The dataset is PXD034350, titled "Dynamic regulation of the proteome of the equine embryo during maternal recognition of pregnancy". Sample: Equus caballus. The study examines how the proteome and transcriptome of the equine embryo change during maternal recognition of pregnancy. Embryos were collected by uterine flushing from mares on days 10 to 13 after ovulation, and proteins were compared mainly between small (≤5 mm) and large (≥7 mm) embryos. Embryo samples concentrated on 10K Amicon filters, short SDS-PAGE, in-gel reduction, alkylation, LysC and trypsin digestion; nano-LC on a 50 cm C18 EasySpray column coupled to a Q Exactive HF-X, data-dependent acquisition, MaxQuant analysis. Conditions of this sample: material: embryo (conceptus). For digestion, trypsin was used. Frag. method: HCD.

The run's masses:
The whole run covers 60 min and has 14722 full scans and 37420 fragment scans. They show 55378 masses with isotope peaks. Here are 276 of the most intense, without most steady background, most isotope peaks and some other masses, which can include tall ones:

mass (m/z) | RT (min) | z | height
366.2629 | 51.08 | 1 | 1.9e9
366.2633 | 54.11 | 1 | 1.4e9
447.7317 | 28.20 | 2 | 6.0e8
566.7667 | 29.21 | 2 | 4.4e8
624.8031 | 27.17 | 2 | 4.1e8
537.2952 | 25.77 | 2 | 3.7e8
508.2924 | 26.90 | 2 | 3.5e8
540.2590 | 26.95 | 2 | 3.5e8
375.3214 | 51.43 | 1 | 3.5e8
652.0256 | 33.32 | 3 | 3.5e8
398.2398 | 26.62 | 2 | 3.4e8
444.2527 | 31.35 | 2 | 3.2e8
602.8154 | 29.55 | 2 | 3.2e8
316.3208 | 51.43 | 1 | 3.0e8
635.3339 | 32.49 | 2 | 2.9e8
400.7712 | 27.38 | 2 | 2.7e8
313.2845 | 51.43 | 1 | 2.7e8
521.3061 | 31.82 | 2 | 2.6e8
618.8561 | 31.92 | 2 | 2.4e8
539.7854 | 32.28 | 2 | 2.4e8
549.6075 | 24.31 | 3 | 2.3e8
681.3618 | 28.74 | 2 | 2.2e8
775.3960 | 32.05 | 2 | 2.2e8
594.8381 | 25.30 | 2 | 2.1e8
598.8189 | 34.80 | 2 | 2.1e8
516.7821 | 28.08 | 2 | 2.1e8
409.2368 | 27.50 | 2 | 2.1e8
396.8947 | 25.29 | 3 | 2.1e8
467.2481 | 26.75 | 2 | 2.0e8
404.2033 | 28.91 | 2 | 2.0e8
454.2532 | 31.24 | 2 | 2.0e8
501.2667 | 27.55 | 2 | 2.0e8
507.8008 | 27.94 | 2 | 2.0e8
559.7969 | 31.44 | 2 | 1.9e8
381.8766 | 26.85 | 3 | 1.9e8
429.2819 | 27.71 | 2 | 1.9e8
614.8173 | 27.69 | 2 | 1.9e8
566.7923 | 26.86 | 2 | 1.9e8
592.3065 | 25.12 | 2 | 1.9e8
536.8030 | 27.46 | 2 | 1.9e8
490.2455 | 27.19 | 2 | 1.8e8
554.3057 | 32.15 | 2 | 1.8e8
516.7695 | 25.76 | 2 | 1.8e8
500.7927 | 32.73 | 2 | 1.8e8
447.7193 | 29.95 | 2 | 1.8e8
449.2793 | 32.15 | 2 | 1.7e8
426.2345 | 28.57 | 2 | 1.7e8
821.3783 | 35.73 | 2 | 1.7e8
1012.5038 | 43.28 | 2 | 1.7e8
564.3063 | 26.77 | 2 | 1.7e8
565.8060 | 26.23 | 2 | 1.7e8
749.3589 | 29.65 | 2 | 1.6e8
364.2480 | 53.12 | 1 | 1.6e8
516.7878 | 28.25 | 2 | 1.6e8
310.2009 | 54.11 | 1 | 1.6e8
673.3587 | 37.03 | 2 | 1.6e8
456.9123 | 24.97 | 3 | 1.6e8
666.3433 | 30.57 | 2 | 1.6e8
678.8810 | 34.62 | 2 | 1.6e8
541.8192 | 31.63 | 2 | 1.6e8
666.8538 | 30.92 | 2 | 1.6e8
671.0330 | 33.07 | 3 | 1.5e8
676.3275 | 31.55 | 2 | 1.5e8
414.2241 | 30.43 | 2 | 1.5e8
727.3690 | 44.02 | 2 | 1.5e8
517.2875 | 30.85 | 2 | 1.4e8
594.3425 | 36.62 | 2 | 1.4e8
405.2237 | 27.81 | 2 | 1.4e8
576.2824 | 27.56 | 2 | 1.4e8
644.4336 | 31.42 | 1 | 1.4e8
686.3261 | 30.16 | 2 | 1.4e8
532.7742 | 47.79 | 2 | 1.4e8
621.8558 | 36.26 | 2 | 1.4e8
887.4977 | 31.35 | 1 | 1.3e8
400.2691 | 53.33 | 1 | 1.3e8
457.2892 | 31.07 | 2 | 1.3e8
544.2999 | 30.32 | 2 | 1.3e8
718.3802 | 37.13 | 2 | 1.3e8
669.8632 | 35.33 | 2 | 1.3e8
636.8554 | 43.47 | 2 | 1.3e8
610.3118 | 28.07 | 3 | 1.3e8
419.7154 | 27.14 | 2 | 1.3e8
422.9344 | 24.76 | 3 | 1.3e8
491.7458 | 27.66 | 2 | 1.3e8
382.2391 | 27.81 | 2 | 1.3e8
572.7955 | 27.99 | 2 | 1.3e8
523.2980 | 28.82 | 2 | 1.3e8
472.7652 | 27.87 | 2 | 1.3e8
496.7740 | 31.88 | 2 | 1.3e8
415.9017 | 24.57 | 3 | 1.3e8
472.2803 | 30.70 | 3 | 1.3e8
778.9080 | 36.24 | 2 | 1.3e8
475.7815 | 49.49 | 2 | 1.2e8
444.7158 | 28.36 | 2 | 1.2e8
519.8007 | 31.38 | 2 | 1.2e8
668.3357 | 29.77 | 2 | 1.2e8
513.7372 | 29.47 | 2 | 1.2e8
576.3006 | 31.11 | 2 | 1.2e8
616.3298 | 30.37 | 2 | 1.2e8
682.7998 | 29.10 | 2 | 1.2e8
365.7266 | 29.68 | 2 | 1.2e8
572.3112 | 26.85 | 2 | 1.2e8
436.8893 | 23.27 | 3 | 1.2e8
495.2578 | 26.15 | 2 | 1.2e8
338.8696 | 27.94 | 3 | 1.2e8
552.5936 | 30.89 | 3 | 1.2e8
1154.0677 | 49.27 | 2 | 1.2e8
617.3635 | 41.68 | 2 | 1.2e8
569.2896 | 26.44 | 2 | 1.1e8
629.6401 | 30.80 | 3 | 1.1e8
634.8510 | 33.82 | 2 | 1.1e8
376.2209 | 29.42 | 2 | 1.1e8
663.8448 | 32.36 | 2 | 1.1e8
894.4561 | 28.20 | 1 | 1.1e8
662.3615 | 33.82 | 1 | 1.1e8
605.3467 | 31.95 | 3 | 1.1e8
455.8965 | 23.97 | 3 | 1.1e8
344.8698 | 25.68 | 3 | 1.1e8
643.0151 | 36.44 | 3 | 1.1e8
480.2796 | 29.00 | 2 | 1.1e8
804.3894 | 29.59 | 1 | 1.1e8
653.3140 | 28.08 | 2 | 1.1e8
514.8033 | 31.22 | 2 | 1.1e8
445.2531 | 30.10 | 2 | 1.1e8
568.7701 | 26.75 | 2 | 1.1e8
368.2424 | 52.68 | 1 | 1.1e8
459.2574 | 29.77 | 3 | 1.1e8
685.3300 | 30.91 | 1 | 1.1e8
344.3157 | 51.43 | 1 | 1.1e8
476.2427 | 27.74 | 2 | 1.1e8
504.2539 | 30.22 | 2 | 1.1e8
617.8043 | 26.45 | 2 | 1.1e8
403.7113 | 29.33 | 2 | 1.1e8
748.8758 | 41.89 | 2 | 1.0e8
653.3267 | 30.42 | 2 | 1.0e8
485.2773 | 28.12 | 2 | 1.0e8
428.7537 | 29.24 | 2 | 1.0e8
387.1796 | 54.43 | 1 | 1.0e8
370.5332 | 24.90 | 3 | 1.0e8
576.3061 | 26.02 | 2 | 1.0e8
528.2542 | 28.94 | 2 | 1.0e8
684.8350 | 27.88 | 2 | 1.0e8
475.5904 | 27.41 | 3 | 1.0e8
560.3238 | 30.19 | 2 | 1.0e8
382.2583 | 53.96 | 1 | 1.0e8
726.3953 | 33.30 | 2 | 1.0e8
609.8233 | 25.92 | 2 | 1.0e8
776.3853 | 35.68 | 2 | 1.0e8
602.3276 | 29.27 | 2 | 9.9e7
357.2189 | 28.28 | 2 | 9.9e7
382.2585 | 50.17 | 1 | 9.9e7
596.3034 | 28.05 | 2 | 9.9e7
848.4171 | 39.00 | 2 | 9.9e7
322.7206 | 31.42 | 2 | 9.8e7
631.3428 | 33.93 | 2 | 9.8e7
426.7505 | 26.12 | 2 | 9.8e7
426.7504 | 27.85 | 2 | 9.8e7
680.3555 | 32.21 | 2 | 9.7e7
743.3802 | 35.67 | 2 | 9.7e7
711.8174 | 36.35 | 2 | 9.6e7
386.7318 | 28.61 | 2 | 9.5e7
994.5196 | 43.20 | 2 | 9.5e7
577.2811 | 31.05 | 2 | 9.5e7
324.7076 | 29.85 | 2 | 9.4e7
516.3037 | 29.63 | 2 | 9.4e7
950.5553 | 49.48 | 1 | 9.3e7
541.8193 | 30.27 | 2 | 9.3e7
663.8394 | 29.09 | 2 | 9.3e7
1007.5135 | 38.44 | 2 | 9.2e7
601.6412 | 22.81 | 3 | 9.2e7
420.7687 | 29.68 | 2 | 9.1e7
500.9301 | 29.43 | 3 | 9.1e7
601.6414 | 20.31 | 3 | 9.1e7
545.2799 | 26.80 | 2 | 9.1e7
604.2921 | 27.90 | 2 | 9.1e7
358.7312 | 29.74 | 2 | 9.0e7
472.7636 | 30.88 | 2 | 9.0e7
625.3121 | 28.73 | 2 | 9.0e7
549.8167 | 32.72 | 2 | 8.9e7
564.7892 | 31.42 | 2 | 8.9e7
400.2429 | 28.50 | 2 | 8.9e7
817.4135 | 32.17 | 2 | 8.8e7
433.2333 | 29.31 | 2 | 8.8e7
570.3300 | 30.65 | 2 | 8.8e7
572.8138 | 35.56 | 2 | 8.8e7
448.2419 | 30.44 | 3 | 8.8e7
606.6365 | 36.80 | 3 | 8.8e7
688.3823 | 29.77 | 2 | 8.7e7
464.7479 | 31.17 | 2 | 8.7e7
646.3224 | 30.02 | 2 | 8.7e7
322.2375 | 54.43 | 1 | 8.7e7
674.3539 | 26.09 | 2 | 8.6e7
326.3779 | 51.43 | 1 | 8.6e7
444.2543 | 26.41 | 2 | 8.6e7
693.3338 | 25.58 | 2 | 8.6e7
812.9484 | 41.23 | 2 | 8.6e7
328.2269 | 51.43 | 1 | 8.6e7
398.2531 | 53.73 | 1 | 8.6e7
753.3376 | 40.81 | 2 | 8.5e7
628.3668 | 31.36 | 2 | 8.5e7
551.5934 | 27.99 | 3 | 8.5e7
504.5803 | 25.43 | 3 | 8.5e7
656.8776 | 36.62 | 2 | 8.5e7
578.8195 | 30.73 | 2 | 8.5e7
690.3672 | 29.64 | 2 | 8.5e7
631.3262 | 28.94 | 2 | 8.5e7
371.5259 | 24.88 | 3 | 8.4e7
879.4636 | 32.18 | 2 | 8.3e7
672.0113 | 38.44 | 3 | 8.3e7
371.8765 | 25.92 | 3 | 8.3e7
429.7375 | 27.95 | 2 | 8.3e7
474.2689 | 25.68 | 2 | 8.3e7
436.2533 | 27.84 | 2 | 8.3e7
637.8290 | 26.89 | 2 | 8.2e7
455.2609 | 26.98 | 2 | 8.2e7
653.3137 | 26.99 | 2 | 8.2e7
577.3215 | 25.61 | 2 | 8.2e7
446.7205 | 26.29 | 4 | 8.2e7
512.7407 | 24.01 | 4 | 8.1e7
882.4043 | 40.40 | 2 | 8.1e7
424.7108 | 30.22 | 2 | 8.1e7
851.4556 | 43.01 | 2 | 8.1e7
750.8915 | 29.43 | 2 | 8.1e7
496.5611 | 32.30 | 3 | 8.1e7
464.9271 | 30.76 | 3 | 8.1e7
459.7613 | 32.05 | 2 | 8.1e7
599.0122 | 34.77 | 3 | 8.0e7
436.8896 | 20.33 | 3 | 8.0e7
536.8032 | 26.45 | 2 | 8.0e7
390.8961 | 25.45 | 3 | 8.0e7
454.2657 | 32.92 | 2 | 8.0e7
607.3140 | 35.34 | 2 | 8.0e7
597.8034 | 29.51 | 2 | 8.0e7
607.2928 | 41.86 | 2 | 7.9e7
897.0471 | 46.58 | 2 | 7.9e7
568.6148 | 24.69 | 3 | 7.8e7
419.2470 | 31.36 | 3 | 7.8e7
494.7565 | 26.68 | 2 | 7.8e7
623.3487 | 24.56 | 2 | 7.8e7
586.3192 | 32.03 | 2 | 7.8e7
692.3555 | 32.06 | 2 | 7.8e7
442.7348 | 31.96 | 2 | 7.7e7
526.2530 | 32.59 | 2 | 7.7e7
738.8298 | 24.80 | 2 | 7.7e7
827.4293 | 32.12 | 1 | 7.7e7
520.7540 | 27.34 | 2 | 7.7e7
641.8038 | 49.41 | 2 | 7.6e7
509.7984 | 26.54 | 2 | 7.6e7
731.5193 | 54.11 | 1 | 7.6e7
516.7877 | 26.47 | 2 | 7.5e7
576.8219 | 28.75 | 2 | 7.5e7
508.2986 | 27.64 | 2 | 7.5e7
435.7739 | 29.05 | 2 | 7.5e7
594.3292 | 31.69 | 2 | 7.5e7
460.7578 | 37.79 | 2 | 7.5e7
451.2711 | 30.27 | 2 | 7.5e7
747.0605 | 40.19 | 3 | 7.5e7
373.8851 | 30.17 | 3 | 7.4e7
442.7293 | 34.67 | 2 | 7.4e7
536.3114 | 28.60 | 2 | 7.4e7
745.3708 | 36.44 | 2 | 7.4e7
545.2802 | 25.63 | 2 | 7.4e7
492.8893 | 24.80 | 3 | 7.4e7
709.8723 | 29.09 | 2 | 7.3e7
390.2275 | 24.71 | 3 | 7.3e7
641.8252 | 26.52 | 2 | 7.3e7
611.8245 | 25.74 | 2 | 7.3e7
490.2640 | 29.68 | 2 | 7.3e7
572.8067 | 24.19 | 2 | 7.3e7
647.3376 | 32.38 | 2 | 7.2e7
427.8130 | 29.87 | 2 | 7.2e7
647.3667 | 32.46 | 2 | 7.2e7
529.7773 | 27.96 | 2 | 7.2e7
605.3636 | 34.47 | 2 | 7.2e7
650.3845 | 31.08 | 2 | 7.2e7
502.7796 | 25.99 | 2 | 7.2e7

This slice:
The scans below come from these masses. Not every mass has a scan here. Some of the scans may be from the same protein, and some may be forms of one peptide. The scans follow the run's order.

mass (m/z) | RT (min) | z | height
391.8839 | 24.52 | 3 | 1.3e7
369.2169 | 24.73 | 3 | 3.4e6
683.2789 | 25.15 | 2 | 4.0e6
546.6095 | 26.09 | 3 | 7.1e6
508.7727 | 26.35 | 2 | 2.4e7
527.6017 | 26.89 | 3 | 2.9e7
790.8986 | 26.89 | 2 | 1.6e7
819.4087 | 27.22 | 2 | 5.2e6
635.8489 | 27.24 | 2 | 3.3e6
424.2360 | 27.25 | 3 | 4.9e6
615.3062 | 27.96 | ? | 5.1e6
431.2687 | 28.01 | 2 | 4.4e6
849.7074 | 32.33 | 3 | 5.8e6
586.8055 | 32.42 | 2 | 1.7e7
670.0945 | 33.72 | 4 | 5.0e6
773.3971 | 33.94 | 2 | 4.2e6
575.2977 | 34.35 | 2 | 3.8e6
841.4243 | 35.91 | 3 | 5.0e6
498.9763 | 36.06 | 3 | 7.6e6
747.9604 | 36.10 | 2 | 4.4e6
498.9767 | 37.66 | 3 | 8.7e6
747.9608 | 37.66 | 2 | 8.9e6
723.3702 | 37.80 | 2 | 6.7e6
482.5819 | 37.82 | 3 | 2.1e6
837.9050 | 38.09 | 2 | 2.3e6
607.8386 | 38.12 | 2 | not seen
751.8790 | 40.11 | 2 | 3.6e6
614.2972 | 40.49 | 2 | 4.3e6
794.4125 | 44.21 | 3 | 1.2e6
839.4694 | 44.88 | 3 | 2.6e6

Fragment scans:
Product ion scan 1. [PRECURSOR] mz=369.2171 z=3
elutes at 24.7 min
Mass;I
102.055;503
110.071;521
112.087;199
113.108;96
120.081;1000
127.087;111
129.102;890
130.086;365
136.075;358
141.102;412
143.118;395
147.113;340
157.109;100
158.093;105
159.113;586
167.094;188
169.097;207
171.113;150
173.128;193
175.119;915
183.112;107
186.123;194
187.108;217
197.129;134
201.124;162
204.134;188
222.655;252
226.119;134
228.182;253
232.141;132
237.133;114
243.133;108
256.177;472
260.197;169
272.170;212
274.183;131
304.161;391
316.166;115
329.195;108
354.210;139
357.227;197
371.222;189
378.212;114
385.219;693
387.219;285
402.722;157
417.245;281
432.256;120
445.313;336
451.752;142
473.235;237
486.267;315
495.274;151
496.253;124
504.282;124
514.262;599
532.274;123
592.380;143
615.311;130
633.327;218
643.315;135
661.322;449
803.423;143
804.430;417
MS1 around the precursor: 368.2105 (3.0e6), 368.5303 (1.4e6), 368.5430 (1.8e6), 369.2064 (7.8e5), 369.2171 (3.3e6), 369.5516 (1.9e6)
Matched peaks: 102.055 -> imm. E; 112.087 -> imm. R-17; 120.081 -> b2-17(2+); 129.102 -> y1-18; 130.086 -> y1-17; 147.113 -> y1; 228.182 -> a2; 256.177 -> b2; 260.197 -> y2; 357.227 -> a3; 385.219 -> b3; 445.313 -> y3; 486.267 -> a4; 496.253 -> b4-18; 514.262 -> b4; 592.380 -> y4; 643.315 -> b5-18
Possible sequences: {"RVEEFK(+57.02)LK": "75%"}

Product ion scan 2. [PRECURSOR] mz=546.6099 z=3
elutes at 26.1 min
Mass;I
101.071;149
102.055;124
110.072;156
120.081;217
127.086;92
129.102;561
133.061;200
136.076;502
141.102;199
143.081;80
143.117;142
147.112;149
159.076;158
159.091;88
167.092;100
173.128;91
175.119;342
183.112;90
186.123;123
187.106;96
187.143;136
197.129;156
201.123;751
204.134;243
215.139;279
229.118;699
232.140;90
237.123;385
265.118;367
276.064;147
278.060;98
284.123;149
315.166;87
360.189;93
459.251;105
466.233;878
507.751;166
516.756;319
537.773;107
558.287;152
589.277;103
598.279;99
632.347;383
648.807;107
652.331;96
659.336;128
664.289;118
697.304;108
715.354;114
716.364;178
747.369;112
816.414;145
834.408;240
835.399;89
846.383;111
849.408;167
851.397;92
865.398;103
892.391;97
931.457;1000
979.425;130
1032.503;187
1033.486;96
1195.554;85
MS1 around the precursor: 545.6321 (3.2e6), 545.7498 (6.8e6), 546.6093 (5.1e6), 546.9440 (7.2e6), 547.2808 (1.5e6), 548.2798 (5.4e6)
Matched peaks: 101.071 -> imm. Q; 102.055 -> imm. E; 136.076 -> imm. Y; 175.119 -> y1; 187.143 -> int. IT-28; 197.129 -> int. IT-18; 201.123 -> a2; 215.139 -> int. IT; 229.118 -> b2; 237.123 -> int. TY-28; 265.118 -> int. TY; 466.233 -> y8(2+); 507.751 -> y9-18(2+); 516.756 -> y9(2+); 589.277 -> y10-18(2+); 598.279 -> y10(2+); 632.347 -> y5; 648.807 -> y11(2+); 747.369 -> y6; 834.408 -> y7; 931.457 -> y8; 1032.503 -> y9; 1195.554 -> y10
Possible sequences: {"VEITYTPSDGSQK(+57.02)R": "70%"}

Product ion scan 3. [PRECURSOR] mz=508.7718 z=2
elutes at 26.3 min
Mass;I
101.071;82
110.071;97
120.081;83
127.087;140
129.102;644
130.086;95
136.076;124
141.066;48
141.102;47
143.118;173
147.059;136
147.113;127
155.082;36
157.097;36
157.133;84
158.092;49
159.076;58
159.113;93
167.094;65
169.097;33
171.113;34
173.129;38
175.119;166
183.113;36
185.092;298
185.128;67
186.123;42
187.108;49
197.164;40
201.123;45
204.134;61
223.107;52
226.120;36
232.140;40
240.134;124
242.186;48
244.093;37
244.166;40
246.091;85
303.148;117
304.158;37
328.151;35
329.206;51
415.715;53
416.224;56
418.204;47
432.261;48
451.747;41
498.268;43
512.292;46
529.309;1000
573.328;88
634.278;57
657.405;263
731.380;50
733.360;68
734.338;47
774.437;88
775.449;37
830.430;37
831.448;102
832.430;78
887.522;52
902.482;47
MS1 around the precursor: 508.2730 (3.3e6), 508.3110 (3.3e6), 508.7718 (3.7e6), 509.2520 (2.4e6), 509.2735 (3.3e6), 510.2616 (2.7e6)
Matched peaks: 157.133 -> a2; 158.092 -> y1-17; 175.119 -> y1; 185.128 -> b2; 418.204 -> y3; 634.278 -> y5
Possible sequences: {"AIVVTDGE(+57.02)R": "35%"}

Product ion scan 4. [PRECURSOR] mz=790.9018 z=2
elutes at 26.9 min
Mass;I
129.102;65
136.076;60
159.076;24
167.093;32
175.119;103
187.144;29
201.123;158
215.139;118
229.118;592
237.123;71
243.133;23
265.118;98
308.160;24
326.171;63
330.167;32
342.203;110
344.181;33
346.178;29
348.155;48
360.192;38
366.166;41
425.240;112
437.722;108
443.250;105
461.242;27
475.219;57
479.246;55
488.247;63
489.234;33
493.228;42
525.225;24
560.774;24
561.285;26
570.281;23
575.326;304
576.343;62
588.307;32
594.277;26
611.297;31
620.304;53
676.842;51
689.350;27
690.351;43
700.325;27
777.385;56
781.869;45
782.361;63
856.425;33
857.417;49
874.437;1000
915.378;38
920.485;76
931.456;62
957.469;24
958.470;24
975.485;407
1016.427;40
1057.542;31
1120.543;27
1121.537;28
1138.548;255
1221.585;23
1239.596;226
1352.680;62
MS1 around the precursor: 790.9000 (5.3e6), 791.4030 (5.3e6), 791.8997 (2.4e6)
Matched peaks: 136.076 -> imm. Y; 175.119 -> y1; 187.144 -> int. IT-28; 201.123 -> a2; 215.139 -> int. IT; 229.118 -> b2; 237.123 -> int. TY-28; 243.133 -> int. EI; 265.118 -> int. TY; 326.171 -> int. EIT-18; 342.203 -> b3; 344.181 -> int. EIT; 348.155 -> int. TYT-18; 366.166 -> int. TYT; 425.240 -> b4-18; 437.722 -> y8(2+); 443.250 -> b4; 479.246 -> y9-18(2+); 488.247 -> y9(2+); 560.774 -> y10-18(2+); 575.326 -> y5; 588.307 -> b5-18; 611.297 -> y11-18(2+); 620.304 -> y11(2+); 676.842 -> y12(2+); 689.350 -> b6-18; 690.351 -> y6; 777.385 -> y7; 856.425 -> y8-18; 857.417 -> y8-17; 874.437 -> y8; 957.469 -> y9-18; 958.470 -> y9-18+i; 975.485 -> y9; 1120.543 -> y10-18; 1121.537 -> y10-18+i; 1138.548 -> y10; 1221.585 -> y11-18; 1239.596 -> y11; 1352.680 -> y12
Possible sequences: {"VEITYTPSDGSQKR": "99%"}

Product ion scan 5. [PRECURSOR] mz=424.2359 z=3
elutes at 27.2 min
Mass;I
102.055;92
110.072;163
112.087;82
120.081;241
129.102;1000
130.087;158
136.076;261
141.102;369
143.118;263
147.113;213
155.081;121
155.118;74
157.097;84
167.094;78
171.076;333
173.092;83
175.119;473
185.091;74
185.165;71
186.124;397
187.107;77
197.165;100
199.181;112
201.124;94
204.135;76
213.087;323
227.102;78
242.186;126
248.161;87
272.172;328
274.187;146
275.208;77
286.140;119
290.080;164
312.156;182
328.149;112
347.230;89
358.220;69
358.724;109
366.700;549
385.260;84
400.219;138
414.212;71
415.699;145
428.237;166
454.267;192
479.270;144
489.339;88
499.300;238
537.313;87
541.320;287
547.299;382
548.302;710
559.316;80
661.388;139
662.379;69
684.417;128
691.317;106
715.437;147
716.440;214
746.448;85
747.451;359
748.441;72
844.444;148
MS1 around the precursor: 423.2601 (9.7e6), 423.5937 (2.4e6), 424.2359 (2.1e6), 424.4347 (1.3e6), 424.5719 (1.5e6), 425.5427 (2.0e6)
Matched peaks: 102.055 -> a1; 112.087 -> imm. R-17; 173.092 -> a2; 175.119 -> y1; 272.172 -> y2; 385.260 -> y3; 414.212 -> y6-17(2+); 479.270 -> y7(2+); 499.300 -> y4; 684.417 -> y5; 844.444 -> y6
Possible sequences: {"EAIIC(+57.02)K(+57.02)NIPR": "90%"}

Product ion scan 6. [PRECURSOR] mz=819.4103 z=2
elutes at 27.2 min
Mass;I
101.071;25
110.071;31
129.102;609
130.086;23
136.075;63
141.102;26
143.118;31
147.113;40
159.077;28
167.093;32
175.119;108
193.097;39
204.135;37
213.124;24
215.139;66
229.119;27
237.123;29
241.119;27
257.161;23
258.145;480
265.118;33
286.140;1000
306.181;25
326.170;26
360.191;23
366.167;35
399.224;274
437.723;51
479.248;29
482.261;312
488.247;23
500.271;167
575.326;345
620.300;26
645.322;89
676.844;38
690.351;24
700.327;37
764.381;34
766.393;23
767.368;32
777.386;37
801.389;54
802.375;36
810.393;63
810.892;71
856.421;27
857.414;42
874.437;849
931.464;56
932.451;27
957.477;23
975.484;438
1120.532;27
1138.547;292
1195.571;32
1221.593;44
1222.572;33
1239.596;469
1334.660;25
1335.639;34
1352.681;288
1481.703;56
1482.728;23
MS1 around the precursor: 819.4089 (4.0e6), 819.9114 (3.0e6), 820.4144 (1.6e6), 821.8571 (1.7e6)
Compared with scan 4, this peptide measures about 57.02 Da heavier. The peaks in common include that scan's y8(2+), y9, y9(2+), y10, y11, y11(2+), y12 and y12(2+). Shifted by that mass: that scan's b2 to 286.140, b3 to 399.224, b4 to 500.271.
Matched peaks: 101.071 -> imm. Q; 129.102 -> a1; 136.075 -> imm. Y; 175.119 -> y1; 215.139 -> int. IT; 237.123 -> int. TY-28; 257.161 -> int. QK; 258.145 -> a2; 265.118 -> int. TY; 286.140 -> b2; 366.167 -> int. TYT; 399.224 -> b3; 437.723 -> y8(2+); 479.248 -> int. ITYT; 482.261 -> b4-18; 488.247 -> y9(2+); 500.271 -> b4; 575.326 -> y5; 620.300 -> y11(2+); 645.322 -> b5-18; 676.844 -> y12(2+); 690.351 -> y6; 764.381 -> b6; 777.386 -> y7; 810.892 -> precursor-17(2+); 856.421 -> y8-18; 857.414 -> y8-17; 874.437 -> y8; 957.477 -> y9-18; 975.484 -> y9; 1138.547 -> y10; 1221.593 -> y11-18; 1222.572 -> y11-17; 1239.596 -> y11; 1334.660 -> y12-18; 1352.681 -> y12
Possible sequences: {"(+57.02)-VEITYTPSDGSQKR": "65%", "VE(+57.02)ITYTPSDGSQKR": "10%"}
These differ only in where the modification sits.

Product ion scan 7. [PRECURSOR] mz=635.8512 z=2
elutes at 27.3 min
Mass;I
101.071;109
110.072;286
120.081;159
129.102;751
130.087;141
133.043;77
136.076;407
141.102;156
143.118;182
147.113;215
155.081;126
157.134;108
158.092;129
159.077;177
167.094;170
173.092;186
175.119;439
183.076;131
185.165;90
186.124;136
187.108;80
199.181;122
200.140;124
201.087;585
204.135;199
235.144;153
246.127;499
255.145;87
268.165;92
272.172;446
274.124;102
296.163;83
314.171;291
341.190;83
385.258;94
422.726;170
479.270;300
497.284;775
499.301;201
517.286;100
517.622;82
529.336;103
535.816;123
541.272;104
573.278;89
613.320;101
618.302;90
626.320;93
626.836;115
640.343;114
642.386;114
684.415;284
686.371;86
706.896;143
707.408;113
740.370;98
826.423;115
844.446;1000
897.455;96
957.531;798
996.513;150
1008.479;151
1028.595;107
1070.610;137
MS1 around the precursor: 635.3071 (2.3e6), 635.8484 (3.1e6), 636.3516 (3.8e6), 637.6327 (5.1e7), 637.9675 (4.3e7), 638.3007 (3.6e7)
Same neutral mass as scan 5, at another charge and at about the same time. The peaks in common include scan 5's y1, y2, y3, y4, y5, y6 and y7(2+).
Matched peaks: 133.043 -> imm. C(cam); 158.092 -> y1-17; 173.092 -> a2; 175.119 -> y1; 183.076 -> b2-18; 201.087 -> b2; 246.127 -> int. IC(+57.02)-28; 255.145 -> y2-17; 272.172 -> y2; 274.124 -> int. IC(+57.02); 296.163 -> b3-18; 314.171 -> b3; 385.258 -> y3; 422.726 -> y6(2+); 479.270 -> y7(2+); 499.301 -> y4; 535.816 -> y8(2+); 573.278 -> int. IC(+57.02)K(+57.02)N; 684.415 -> y5; 844.446 -> y6; 957.531 -> y7; 1070.610 -> y8
Possible sequences: {"EAIIC(+57.02)K(+57.02)NIPR": "90%"}

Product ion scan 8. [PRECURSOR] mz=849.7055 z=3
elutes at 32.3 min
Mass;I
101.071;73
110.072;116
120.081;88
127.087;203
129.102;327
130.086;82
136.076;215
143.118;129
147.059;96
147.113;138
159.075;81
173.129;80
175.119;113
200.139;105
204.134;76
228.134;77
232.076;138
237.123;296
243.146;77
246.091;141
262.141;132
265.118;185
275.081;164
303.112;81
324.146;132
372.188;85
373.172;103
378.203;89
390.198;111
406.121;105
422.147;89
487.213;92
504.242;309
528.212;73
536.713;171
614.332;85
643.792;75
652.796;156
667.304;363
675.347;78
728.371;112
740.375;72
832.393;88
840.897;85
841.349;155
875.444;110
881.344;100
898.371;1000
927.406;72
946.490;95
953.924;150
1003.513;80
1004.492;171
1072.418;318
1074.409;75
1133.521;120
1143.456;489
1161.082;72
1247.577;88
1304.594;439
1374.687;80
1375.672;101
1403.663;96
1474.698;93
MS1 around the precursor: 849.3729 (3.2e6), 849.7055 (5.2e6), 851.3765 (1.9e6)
Matched peaks: 101.071 -> imm. Q; 110.072 -> imm. H; 120.081 -> imm. F; 136.076 -> imm. Y; 228.134 -> int. GVA; 237.123 -> a2; 265.118 -> b2; 372.188 -> int. QDK; 378.203 -> b3; 614.332 -> b5; 643.792 -> b12-18(2+); 652.796 -> b12(2+); 728.371 -> b6; 875.444 -> b7; 1004.492 -> b8; 1133.521 -> b9; 1247.577 -> b11; 1304.594 -> b12; 1375.672 -> a13; 1403.663 -> b13; 1474.698 -> b14
Possible sequences: {"TYLVHNFEEGGGVAMGMYNQDKS": "90%"}

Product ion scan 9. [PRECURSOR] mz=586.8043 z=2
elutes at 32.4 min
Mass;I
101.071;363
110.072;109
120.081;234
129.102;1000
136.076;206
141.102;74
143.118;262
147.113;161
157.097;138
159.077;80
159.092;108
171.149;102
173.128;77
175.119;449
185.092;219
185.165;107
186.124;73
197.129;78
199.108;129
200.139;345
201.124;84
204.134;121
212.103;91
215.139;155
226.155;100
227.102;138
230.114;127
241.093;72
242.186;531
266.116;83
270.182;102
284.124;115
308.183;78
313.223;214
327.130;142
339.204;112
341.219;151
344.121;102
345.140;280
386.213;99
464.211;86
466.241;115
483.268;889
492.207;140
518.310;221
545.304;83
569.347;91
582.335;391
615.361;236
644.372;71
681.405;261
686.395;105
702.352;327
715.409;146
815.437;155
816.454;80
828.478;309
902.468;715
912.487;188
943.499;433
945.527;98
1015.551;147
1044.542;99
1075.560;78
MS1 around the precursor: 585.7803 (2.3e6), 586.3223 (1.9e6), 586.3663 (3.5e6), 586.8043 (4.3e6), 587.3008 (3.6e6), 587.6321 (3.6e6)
Matched peaks: 101.071 -> a1; 120.081 -> imm. F; 175.119 -> y1; 212.103 -> b2-18; 230.114 -> b2; 327.130 -> b3-18; 345.140 -> b3; 386.213 -> y4; 464.211 -> a4; 466.241 -> y5-17; 483.268 -> y5; 492.207 -> b4; 582.335 -> y6; 681.405 -> y7; 828.478 -> y8; 943.499 -> y9; 1044.542 -> y10
Possible sequences: {"(+57.02)-ATDFVVPGPGR": "85%"}

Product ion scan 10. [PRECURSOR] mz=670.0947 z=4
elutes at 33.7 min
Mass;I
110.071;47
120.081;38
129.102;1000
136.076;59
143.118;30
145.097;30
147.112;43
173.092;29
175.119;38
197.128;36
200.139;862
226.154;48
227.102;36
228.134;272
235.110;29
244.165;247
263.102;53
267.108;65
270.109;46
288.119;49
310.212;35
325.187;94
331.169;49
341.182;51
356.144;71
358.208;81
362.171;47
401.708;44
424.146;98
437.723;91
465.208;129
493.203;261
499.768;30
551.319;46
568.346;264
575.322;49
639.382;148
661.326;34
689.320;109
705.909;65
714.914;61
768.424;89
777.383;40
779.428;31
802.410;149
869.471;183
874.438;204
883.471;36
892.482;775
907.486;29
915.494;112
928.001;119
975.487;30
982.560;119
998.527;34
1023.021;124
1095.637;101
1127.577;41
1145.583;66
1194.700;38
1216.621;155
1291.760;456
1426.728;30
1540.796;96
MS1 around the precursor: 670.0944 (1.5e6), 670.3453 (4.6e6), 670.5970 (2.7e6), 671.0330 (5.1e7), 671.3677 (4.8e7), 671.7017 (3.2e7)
Relative to scan 4, the neutral mass is about 1096.56 Da heavier. Shared peaks include scan 4's y1, y5, y7, y8, y8(2+) and y9.
Matched peaks: 120.081 -> imm. F; 136.076 -> imm. Y; 145.097 -> a2; 173.092 -> b2; 175.119 -> y1; 270.109 -> b3-18; 288.119 -> b3; 437.723 -> y8(2+); 575.322 -> y5; 777.383 -> y7; 874.438 -> y8; 975.487 -> y9; 1023.021 -> y19(2+)
Possible sequences: {"ATDFVVPGPGRVEITYTPSDGSQKR": "90%"}

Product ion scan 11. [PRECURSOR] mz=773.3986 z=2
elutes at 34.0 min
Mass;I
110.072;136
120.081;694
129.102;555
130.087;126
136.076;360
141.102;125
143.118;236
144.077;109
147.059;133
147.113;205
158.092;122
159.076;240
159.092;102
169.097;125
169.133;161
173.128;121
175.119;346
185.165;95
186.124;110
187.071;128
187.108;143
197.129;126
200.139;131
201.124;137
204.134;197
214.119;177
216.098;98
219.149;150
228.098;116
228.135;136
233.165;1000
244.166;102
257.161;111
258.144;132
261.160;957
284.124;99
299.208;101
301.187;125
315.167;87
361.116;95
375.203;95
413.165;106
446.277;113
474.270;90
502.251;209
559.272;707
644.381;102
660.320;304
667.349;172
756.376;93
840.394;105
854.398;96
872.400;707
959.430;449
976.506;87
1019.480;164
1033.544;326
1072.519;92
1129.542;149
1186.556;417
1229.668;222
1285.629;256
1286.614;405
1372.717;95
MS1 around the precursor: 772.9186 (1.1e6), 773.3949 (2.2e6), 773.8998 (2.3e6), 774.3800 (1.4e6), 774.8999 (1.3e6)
Matched peaks: 120.081 -> imm. F; 129.102 -> y1-18; 130.087 -> y1-17; 147.113 -> y1; 173.128 -> int. LS-28; 201.124 -> int. LS; 214.119 -> int. VGG; 228.135 -> int. GGL; 233.165 -> a2; 258.144 -> int. GLS; 261.160 -> b2; 315.167 -> y2-18; 413.165 -> int. PEE(+57.02); 446.277 -> a5; 474.270 -> b5; 559.272 -> y4; 660.320 -> y5; 872.400 -> y7; 959.430 -> y8; 1072.519 -> y9; 1129.542 -> y10; 1186.556 -> y11; 1285.629 -> y12
Possible sequences: {"IFVGGLSPDTPEE(+57.02)K": "20%", "IFVGGLSPDTPE(+57.02)EK": "15%"}
These differ only in where the modification sits.

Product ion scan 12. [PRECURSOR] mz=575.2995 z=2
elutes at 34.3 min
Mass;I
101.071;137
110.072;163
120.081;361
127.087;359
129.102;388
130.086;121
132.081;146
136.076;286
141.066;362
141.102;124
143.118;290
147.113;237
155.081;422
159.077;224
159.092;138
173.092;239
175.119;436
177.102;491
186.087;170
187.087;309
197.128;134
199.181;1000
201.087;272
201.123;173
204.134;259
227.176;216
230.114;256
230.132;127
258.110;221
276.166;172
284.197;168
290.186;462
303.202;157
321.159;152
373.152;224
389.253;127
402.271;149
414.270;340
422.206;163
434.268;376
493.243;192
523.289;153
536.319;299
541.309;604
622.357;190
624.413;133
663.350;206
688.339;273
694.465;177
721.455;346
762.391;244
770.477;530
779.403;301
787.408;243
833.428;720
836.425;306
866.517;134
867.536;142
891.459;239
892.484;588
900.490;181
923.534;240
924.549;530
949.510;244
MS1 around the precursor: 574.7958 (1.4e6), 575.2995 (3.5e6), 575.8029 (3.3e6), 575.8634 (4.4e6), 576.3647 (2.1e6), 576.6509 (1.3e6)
Matched peaks: 101.071 -> a1; 120.081 -> imm. F; 175.119 -> y1; 230.114 -> a2; 258.110 -> b2; 276.166 -> y2; 389.253 -> y3; 536.319 -> y4; 779.403 -> y6; 892.484 -> y7
Possible sequences: {"(+57.02)-AELNEFLTR": "20%", "AE(+57.02)LNEFLTR": "15%"}
These differ only in where the modification sits.

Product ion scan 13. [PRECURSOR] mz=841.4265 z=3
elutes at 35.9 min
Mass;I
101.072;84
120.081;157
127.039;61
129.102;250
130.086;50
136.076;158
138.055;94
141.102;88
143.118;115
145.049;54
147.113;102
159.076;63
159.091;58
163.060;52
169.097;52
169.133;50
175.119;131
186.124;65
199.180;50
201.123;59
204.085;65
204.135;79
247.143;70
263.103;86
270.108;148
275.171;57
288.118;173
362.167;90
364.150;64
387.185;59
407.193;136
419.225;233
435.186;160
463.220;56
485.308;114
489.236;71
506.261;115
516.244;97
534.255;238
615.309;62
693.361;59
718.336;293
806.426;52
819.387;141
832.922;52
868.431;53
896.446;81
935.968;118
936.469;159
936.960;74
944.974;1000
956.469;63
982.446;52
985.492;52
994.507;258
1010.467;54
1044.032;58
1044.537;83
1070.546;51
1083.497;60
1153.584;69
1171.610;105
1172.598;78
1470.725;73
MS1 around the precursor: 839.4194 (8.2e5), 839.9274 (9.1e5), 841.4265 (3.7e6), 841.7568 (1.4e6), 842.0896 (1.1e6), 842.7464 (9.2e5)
Matched peaks: 101.072 -> imm. Q; 120.081 -> imm. F; 129.102 -> y1-18; 130.086 -> y1-17; 136.076 -> imm. Y; 147.113 -> y1; 247.143 -> int. FV; 263.103 -> int. DF; 270.108 -> b3-18; 275.171 -> y2; 288.118 -> b3; 364.150 -> int. TDF; 407.193 -> a4; 419.225 -> y4; 435.186 -> b4; 463.220 -> int. TDFV; 506.261 -> a5; 516.244 -> b5-18; 534.255 -> b5; 615.309 -> b6-18; 718.336 -> y7; 819.387 -> y8; 896.446 -> y17(2+); 935.968 -> y18-18(2+); 936.469 -> y18-18(2+)+i; 944.974 -> y18(2+); 982.446 -> y9; 994.507 -> b19(2+); 1044.032 -> y20(2+); 1044.537 -> y20(2+)+i; 1083.497 -> y10
Possible sequences: {"ATDFVVPGPGRVEITYTPSDGSQK as its M+1 isotope": "99%"}

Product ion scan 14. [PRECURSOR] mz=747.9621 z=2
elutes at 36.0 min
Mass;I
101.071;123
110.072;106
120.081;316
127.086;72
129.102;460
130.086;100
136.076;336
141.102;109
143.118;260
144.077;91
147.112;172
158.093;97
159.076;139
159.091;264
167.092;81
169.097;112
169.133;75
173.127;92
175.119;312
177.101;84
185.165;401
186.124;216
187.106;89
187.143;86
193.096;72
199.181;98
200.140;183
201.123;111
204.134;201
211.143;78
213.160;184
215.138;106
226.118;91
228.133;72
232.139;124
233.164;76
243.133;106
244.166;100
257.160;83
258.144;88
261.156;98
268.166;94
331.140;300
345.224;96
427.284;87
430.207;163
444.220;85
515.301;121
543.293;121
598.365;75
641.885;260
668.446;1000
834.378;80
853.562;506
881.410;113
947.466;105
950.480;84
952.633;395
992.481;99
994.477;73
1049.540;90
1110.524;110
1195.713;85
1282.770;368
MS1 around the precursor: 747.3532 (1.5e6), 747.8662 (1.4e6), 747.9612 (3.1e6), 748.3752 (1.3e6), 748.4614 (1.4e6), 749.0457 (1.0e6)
Matched peaks: 158.093 -> y1-17; 159.091 -> imm. W; 169.097 -> int. VS-18; 175.119 -> y1; 185.165 -> a2; 187.106 -> int. VS; 211.143 -> int. PI; 213.160 -> b2; 232.139 -> y2; 331.140 -> int. SGW; 345.224 -> y3; 427.284 -> y7(2+); 430.207 -> int. VSGW; 515.301 -> a5; 543.293 -> b5; 598.365 -> y10(2+); 641.885 -> y11(2+); 668.446 -> y6; 853.562 -> y7; 952.633 -> y8; 1282.770 -> y11
Possible sequences: {"LVSGWVK(+57.02)PIIIGR": "90%"}

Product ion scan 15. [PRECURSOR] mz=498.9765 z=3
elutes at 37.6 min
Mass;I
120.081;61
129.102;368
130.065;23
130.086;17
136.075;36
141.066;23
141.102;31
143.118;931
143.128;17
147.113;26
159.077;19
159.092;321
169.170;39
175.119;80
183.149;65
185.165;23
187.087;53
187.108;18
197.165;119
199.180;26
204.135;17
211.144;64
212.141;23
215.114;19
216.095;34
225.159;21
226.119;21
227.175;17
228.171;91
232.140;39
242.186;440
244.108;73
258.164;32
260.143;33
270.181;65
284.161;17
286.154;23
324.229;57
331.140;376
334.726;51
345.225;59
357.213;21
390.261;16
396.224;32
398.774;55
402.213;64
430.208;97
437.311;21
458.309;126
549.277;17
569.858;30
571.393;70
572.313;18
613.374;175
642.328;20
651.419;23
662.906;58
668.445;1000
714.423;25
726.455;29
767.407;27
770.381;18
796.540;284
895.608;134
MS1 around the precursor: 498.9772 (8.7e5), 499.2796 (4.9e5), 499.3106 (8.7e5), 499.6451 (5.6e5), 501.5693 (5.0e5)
Same neutral mass as scan 14, in a different charge state, but 2 min later. A modification may sit on another residue here, which would move the fragments between the two sites. Recurring here: that scan's y1, y2, y3 and y6.
Matched peaks: 143.118 -> a1; 159.092 -> imm. W; 175.119 -> y1; 183.149 -> int. PI-28; 187.108 -> int. VS; 199.180 -> int. II-28; 211.144 -> int. PI; 215.114 -> y2-17; 227.175 -> int. II; 228.171 -> int. VK; 232.140 -> y2; 242.186 -> a2; 244.108 -> int. GW; 270.181 -> b2; 286.154 -> int. WV; 324.229 -> int. PII; 331.140 -> int. SGW; 334.726 -> y6(2+); 345.225 -> y3; 357.213 -> b3; 390.261 -> y7-17(2+); 396.224 -> b4-18; 398.774 -> y7(2+); 430.208 -> int. VSGW; 437.311 -> int. PIII; 458.309 -> y4; 569.858 -> y10(2+); 571.393 -> y5; 613.374 -> y11(2+); 651.419 -> y6-17; 662.906 -> y12(2+); 668.445 -> y6; 796.540 -> y7; 895.608 -> y8
Possible sequences: {"(+57.02)-LVSGWVKPIIIGR": "85%"}

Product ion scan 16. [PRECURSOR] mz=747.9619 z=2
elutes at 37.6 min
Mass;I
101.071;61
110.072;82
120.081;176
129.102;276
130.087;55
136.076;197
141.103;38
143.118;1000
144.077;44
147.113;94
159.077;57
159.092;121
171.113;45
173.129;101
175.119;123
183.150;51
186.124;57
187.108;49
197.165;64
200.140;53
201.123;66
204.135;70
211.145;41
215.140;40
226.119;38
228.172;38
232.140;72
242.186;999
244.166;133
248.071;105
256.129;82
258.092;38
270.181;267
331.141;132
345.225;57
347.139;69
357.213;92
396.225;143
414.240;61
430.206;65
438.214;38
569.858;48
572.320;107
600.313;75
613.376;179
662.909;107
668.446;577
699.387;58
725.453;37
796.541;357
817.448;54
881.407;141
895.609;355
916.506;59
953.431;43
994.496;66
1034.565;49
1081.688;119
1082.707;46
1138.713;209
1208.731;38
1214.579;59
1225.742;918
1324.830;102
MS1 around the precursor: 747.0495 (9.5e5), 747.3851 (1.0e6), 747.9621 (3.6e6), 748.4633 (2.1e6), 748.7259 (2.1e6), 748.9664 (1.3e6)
The same precursor as scan 14, but 2 min later. A modification may sit on another residue here, which would move the fragments between the two sites. Shared peaks include scan 14's y1, y2, y3 and y6.
Matched peaks: 143.118 -> a1; 159.092 -> imm. W; 171.113 -> b1; 175.119 -> y1; 183.150 -> int. PI-28; 187.108 -> int. VS; 211.145 -> int. PI; 228.172 -> int. VK; 232.140 -> y2; 242.186 -> a2; 270.181 -> b2; 331.141 -> int. SGW; 345.225 -> y3; 357.213 -> b3; 396.225 -> b4-18; 430.206 -> int. VSGW; 569.858 -> y10(2+); 572.320 -> a5; 600.313 -> b5; 613.376 -> y11(2+); 662.909 -> y12(2+); 668.446 -> y6; 699.387 -> b6; 796.541 -> y7; 895.609 -> y8; 1081.688 -> y9; 1138.713 -> y10; 1225.742 -> y11
Possible sequences: {"(+57.02)-LVSGWVKPIIIGR": "85%"}

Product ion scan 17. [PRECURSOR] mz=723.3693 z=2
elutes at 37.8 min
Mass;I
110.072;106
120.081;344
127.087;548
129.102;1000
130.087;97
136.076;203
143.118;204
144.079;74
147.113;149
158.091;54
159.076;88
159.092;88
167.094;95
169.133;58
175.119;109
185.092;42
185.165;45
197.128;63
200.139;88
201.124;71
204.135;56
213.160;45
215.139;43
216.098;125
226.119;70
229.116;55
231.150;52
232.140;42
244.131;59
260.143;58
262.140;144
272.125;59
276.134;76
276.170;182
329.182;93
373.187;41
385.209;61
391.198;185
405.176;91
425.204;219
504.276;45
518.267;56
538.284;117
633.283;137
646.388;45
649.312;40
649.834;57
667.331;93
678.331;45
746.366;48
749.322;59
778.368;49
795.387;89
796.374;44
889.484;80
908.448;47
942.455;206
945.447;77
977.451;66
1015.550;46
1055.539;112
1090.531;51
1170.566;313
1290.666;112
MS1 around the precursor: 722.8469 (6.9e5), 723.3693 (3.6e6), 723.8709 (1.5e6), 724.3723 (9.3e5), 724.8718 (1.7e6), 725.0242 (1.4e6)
Matched peaks: 120.081 -> imm. F; 129.102 -> y1-18; 130.087 -> y1-17; 136.076 -> imm. Y; 147.113 -> y1; 244.131 -> y2-18; 262.140 -> y2; 276.170 -> b2; 373.187 -> b3-18; 391.198 -> b3; 405.176 -> int. FQE; 425.204 -> y3; 504.276 -> b4; 538.284 -> y4; 649.312 -> y5-18; 649.834 -> y10(2+); 667.331 -> y5; 778.368 -> y6-17; 795.387 -> y6; 908.448 -> b7; 942.455 -> y7; 1055.539 -> y8; 1170.566 -> y9
Possible sequences: {"FKDIFQEIYDK": "99%"}

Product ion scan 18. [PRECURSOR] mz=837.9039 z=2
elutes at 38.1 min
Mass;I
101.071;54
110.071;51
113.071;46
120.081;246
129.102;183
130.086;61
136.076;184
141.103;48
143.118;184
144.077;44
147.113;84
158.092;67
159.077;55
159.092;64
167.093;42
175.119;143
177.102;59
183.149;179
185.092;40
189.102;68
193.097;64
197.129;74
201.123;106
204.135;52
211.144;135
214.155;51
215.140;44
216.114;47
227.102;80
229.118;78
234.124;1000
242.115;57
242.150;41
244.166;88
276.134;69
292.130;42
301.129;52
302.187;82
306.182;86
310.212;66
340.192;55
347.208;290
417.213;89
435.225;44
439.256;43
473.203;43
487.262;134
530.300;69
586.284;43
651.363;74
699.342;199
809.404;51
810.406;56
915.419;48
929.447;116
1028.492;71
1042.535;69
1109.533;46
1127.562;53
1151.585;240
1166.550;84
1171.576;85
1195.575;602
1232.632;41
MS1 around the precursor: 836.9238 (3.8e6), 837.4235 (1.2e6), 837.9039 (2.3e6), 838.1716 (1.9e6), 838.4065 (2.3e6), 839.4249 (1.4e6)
Matched peaks: 101.071 -> imm. Q; 120.081 -> imm. F; 136.076 -> imm. Y; 158.092 -> y1-17; 175.119 -> y1; 201.123 -> a2; 229.118 -> b2; 651.363 -> y4; 929.447 -> y6; 1042.535 -> y7; 1171.576 -> y8
Possible sequences: {"DIFQEIYDK(+57.02)QYR": "30%", "DIFQEIYD(+57.02)KQYR": "5%"}
These differ only in where the modification sits.

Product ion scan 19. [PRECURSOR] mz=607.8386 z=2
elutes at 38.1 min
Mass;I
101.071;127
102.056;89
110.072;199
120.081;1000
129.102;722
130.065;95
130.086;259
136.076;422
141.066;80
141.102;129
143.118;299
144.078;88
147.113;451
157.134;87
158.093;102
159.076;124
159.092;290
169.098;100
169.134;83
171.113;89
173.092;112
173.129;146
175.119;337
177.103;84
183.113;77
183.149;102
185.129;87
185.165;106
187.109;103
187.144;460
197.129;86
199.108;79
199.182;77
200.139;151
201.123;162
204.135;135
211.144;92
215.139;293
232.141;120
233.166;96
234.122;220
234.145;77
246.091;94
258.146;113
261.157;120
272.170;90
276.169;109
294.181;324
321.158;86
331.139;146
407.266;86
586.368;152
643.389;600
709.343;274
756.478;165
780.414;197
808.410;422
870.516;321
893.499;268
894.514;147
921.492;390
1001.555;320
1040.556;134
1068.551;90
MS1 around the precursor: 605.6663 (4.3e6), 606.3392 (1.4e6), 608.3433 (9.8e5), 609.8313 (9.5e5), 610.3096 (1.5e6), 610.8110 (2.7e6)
Matched peaks: 120.081 -> imm. F; 129.102 -> y1-18; 130.086 -> y1-17; 147.113 -> y1; 276.169 -> y2-18; 294.181 -> y2; 407.266 -> y3; 709.343 -> b6; 780.414 -> a7; 808.410 -> b7; 893.499 -> a8; 921.492 -> b8
Possible sequences: {"(+57.02)-SRGFGFVLFK": "25%"}

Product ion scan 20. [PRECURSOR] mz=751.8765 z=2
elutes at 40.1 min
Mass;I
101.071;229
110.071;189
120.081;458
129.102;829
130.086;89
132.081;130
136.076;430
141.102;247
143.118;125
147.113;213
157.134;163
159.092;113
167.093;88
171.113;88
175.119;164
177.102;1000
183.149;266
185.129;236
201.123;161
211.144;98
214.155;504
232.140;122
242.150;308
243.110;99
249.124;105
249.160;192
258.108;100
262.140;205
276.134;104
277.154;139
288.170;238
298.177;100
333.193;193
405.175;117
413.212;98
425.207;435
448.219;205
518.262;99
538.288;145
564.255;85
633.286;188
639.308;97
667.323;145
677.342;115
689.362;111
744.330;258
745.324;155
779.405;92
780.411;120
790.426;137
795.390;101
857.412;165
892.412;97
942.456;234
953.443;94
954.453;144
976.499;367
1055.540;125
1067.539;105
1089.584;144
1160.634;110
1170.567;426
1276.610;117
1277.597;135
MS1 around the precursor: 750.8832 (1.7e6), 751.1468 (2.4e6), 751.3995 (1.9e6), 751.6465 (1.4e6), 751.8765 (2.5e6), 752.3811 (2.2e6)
Relative to scan 17, the neutral mass is about 57.01 Da heavier. Recurring here: that scan's y2, y3, y4, y5, y6, y7, y8 and y9. Moved by the same mass: that scan's b2 to 333.193, b3 to 448.219.
Matched peaks: 101.071 -> imm. Q; 120.081 -> imm. F; 129.102 -> y1-18; 130.086 -> y1-17; 136.076 -> imm. Y; 147.113 -> y1; 177.102 -> a1; 262.140 -> y2; 333.193 -> b2; 405.175 -> int. FQE; 425.207 -> y3; 448.219 -> b3; 518.262 -> int. IFQE; 538.288 -> y4; 667.323 -> y5; 795.390 -> y6; 942.456 -> y7; 1055.540 -> y8; 1170.567 -> y9
Possible sequences: {"(+57.02)-FKDIFQEIYDK": "60%", "FK(+57.02)DIFQEIYDK": "10%"}
These differ only in where the modification sits.

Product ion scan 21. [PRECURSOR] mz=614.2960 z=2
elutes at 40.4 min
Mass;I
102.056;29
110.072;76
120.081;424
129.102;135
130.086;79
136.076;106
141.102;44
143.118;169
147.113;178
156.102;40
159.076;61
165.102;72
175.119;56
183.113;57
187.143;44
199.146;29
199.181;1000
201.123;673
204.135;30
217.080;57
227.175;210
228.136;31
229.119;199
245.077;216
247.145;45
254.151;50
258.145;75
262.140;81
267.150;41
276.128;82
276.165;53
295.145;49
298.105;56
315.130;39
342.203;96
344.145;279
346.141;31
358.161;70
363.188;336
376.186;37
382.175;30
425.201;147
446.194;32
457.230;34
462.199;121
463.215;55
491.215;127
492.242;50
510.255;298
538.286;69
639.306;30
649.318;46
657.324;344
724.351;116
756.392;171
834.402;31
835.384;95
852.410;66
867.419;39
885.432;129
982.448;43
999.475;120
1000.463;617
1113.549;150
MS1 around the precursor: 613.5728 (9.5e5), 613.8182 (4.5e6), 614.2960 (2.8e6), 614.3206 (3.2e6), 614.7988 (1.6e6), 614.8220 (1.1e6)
Compared with scan 17, the neutral mass is about 218.15 Da lighter. Recurring here: scan 17's y1, y2, y3 and y4.
Matched peaks: 120.081 -> imm. F; 129.102 -> y1-18; 130.086 -> y1-17; 136.076 -> imm. Y; 147.113 -> y1; 201.123 -> a2; 229.119 -> b2; 262.140 -> y2; 376.186 -> b3; 425.201 -> y3; 462.199 -> int. FQE(+57.02); 463.215 -> int. E(+57.02)IY; 538.286 -> y4; 724.351 -> y5; 834.402 -> y6-18; 835.384 -> y6-17; 852.410 -> y6; 982.448 -> y7-17; 999.475 -> y7
Possible sequences: {"DIFQE(+57.02)IYDK": "90%"}

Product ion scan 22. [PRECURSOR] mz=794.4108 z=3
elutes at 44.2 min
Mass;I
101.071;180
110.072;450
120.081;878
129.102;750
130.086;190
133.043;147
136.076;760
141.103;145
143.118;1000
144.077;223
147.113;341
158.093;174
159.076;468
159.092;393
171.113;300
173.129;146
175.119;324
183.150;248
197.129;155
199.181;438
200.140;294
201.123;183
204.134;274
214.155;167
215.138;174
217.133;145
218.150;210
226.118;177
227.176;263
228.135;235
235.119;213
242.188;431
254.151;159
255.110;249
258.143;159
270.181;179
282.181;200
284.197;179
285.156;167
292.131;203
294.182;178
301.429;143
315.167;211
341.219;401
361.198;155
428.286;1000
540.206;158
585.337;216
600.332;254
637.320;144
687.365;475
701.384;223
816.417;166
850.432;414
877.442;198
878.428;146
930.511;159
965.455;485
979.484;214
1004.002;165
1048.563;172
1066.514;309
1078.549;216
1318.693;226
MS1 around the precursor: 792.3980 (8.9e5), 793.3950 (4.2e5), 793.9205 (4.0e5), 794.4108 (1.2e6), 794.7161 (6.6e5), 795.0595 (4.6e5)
Matched peaks: 110.072 -> imm. H; 120.081 -> imm. F; 136.076 -> imm. Y; 158.093 -> y1-17; 175.119 -> y1; 199.181 -> a2; 227.176 -> b2; 284.197 -> int. LGI; 701.384 -> y6; 816.417 -> y7; 878.428 -> y15-17(2+); 979.484 -> y8; 1004.002 -> y17(2+); 1066.514 -> y9
Possible sequences: {"LIFPHVELDLHSYDLGIENR as its M+1 isotope": "80%"}

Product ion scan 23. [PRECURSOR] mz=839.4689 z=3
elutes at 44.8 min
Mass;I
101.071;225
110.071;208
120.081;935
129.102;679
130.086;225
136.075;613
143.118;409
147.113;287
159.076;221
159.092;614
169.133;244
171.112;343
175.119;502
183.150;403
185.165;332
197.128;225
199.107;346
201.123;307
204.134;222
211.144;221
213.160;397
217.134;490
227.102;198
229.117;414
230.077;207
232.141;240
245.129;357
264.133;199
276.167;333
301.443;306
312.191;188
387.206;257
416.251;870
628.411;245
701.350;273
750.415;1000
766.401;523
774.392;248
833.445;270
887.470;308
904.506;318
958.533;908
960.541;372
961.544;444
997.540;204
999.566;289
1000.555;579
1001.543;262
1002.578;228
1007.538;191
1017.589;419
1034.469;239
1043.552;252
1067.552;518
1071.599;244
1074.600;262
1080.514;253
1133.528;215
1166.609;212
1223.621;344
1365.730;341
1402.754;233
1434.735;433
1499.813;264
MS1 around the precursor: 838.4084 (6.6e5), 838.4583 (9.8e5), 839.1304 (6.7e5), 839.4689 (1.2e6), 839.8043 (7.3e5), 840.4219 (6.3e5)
Matched peaks: 101.071 -> a1; 110.071 -> imm. H; 120.081 -> imm. F; 175.119 -> y1; 387.206 -> b7-18(2+); 628.411 -> y5; 750.415 -> y13(2+); 774.392 -> b7-17; 887.470 -> b16(2+); 904.506 -> b8; 958.533 -> y8; 960.541 -> y17(2+); 999.566 -> b9-18; 1000.555 -> b9-17; 1001.543 -> b18(2+); 1017.589 -> b9; 1071.599 -> y9; 1402.754 -> y12; 1499.813 -> y13
Possible sequences: {"QQLNIHGLLPPSFISQDIQVLR": "90%"}

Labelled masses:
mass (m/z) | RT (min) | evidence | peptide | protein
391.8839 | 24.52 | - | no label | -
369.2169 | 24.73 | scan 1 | RVEEFK(+57.02)LK (uncertain) | IDH1, if the peptide is right
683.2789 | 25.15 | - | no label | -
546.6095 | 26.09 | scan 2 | VEITYTPSDGSQK(+57.02)R (uncertain) | IDH1, if the peptide is right
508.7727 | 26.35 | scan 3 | AIVVTDGE(+57.02)R (only a guess) | ME1, if the peptide is right
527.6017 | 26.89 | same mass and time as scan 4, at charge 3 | VEITYTPSDGSQKR | IDH1
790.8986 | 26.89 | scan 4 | VEITYTPSDGSQKR | IDH1
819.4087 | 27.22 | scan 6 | (+57.02)-VEITYTPSDGSQKR (uncertain) | IDH1, if the peptide is right
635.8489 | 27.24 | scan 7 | EAIIC(+57.02)K(+57.02)NIPR | IDH1
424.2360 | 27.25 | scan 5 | EAIIC(+57.02)K(+57.02)NIPR | IDH1
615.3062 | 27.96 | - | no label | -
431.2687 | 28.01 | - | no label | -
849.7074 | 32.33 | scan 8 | TYLVHNFEEGGGVAMGMYNQDKS | IDH1
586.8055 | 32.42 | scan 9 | (+57.02)-ATDFVVPGPGR | IDH1
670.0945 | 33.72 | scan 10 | ATDFVVPGPGRVEITYTPSDGSQKR | IDH1
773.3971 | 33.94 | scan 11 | IFVGGLSPDTPEE(+57.02)K (only a guess) | HNRNPD, if the peptide is right
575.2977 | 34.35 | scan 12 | (+57.02)-AELNEFLTR (only a guess) | RPS3, if the peptide is right
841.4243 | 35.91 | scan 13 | ATDFVVPGPGRVEITYTPSDGSQK as its M+1 isotope | IDH1
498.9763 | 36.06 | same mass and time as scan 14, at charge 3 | LVSGWVK(+57.02)PIIIGR | IDH1
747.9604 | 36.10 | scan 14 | LVSGWVK(+57.02)PIIIGR | IDH1
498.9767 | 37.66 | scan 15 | (+57.02)-LVSGWVKPIIIGR | IDH1
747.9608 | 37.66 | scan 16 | (+57.02)-LVSGWVKPIIIGR | IDH1
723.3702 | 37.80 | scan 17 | FKDIFQEIYDK | IDH1
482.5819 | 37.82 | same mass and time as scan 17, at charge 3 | FKDIFQEIYDK | IDH1
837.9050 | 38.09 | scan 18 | DIFQEIYDK(+57.02)QYR (only a guess) | IDH1, if the peptide is right
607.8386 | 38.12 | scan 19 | (+57.02)-SRGFGFVLFK (only a guess) | HNRNPD, if the peptide is right
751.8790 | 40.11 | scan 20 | (+57.02)-FKDIFQEIYDK (uncertain) | IDH1, if the peptide is right
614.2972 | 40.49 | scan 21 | DIFQE(+57.02)IYDK | IDH1
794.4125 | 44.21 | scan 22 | LIFPHVELDLHSYDLGIENR as its M+1 isotope (uncertain) | IDH1, if the peptide is right
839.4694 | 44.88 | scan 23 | QQLNIHGLLPPSFISQDIQVLR | ME1

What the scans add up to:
- Scans 4, 5, 7, 8, 9, 10, 13, 14, 15, 16, 17 and 21: 9 peptides of isocitrate dehydrogenase (NADP(+)) (IDH1, A0A9L0TM63). These scans cover residues 337-359, 368-415 and 450-460 of its 641 residues. Scans 1, 2, 6, 18, 20 and 22 may belong here too.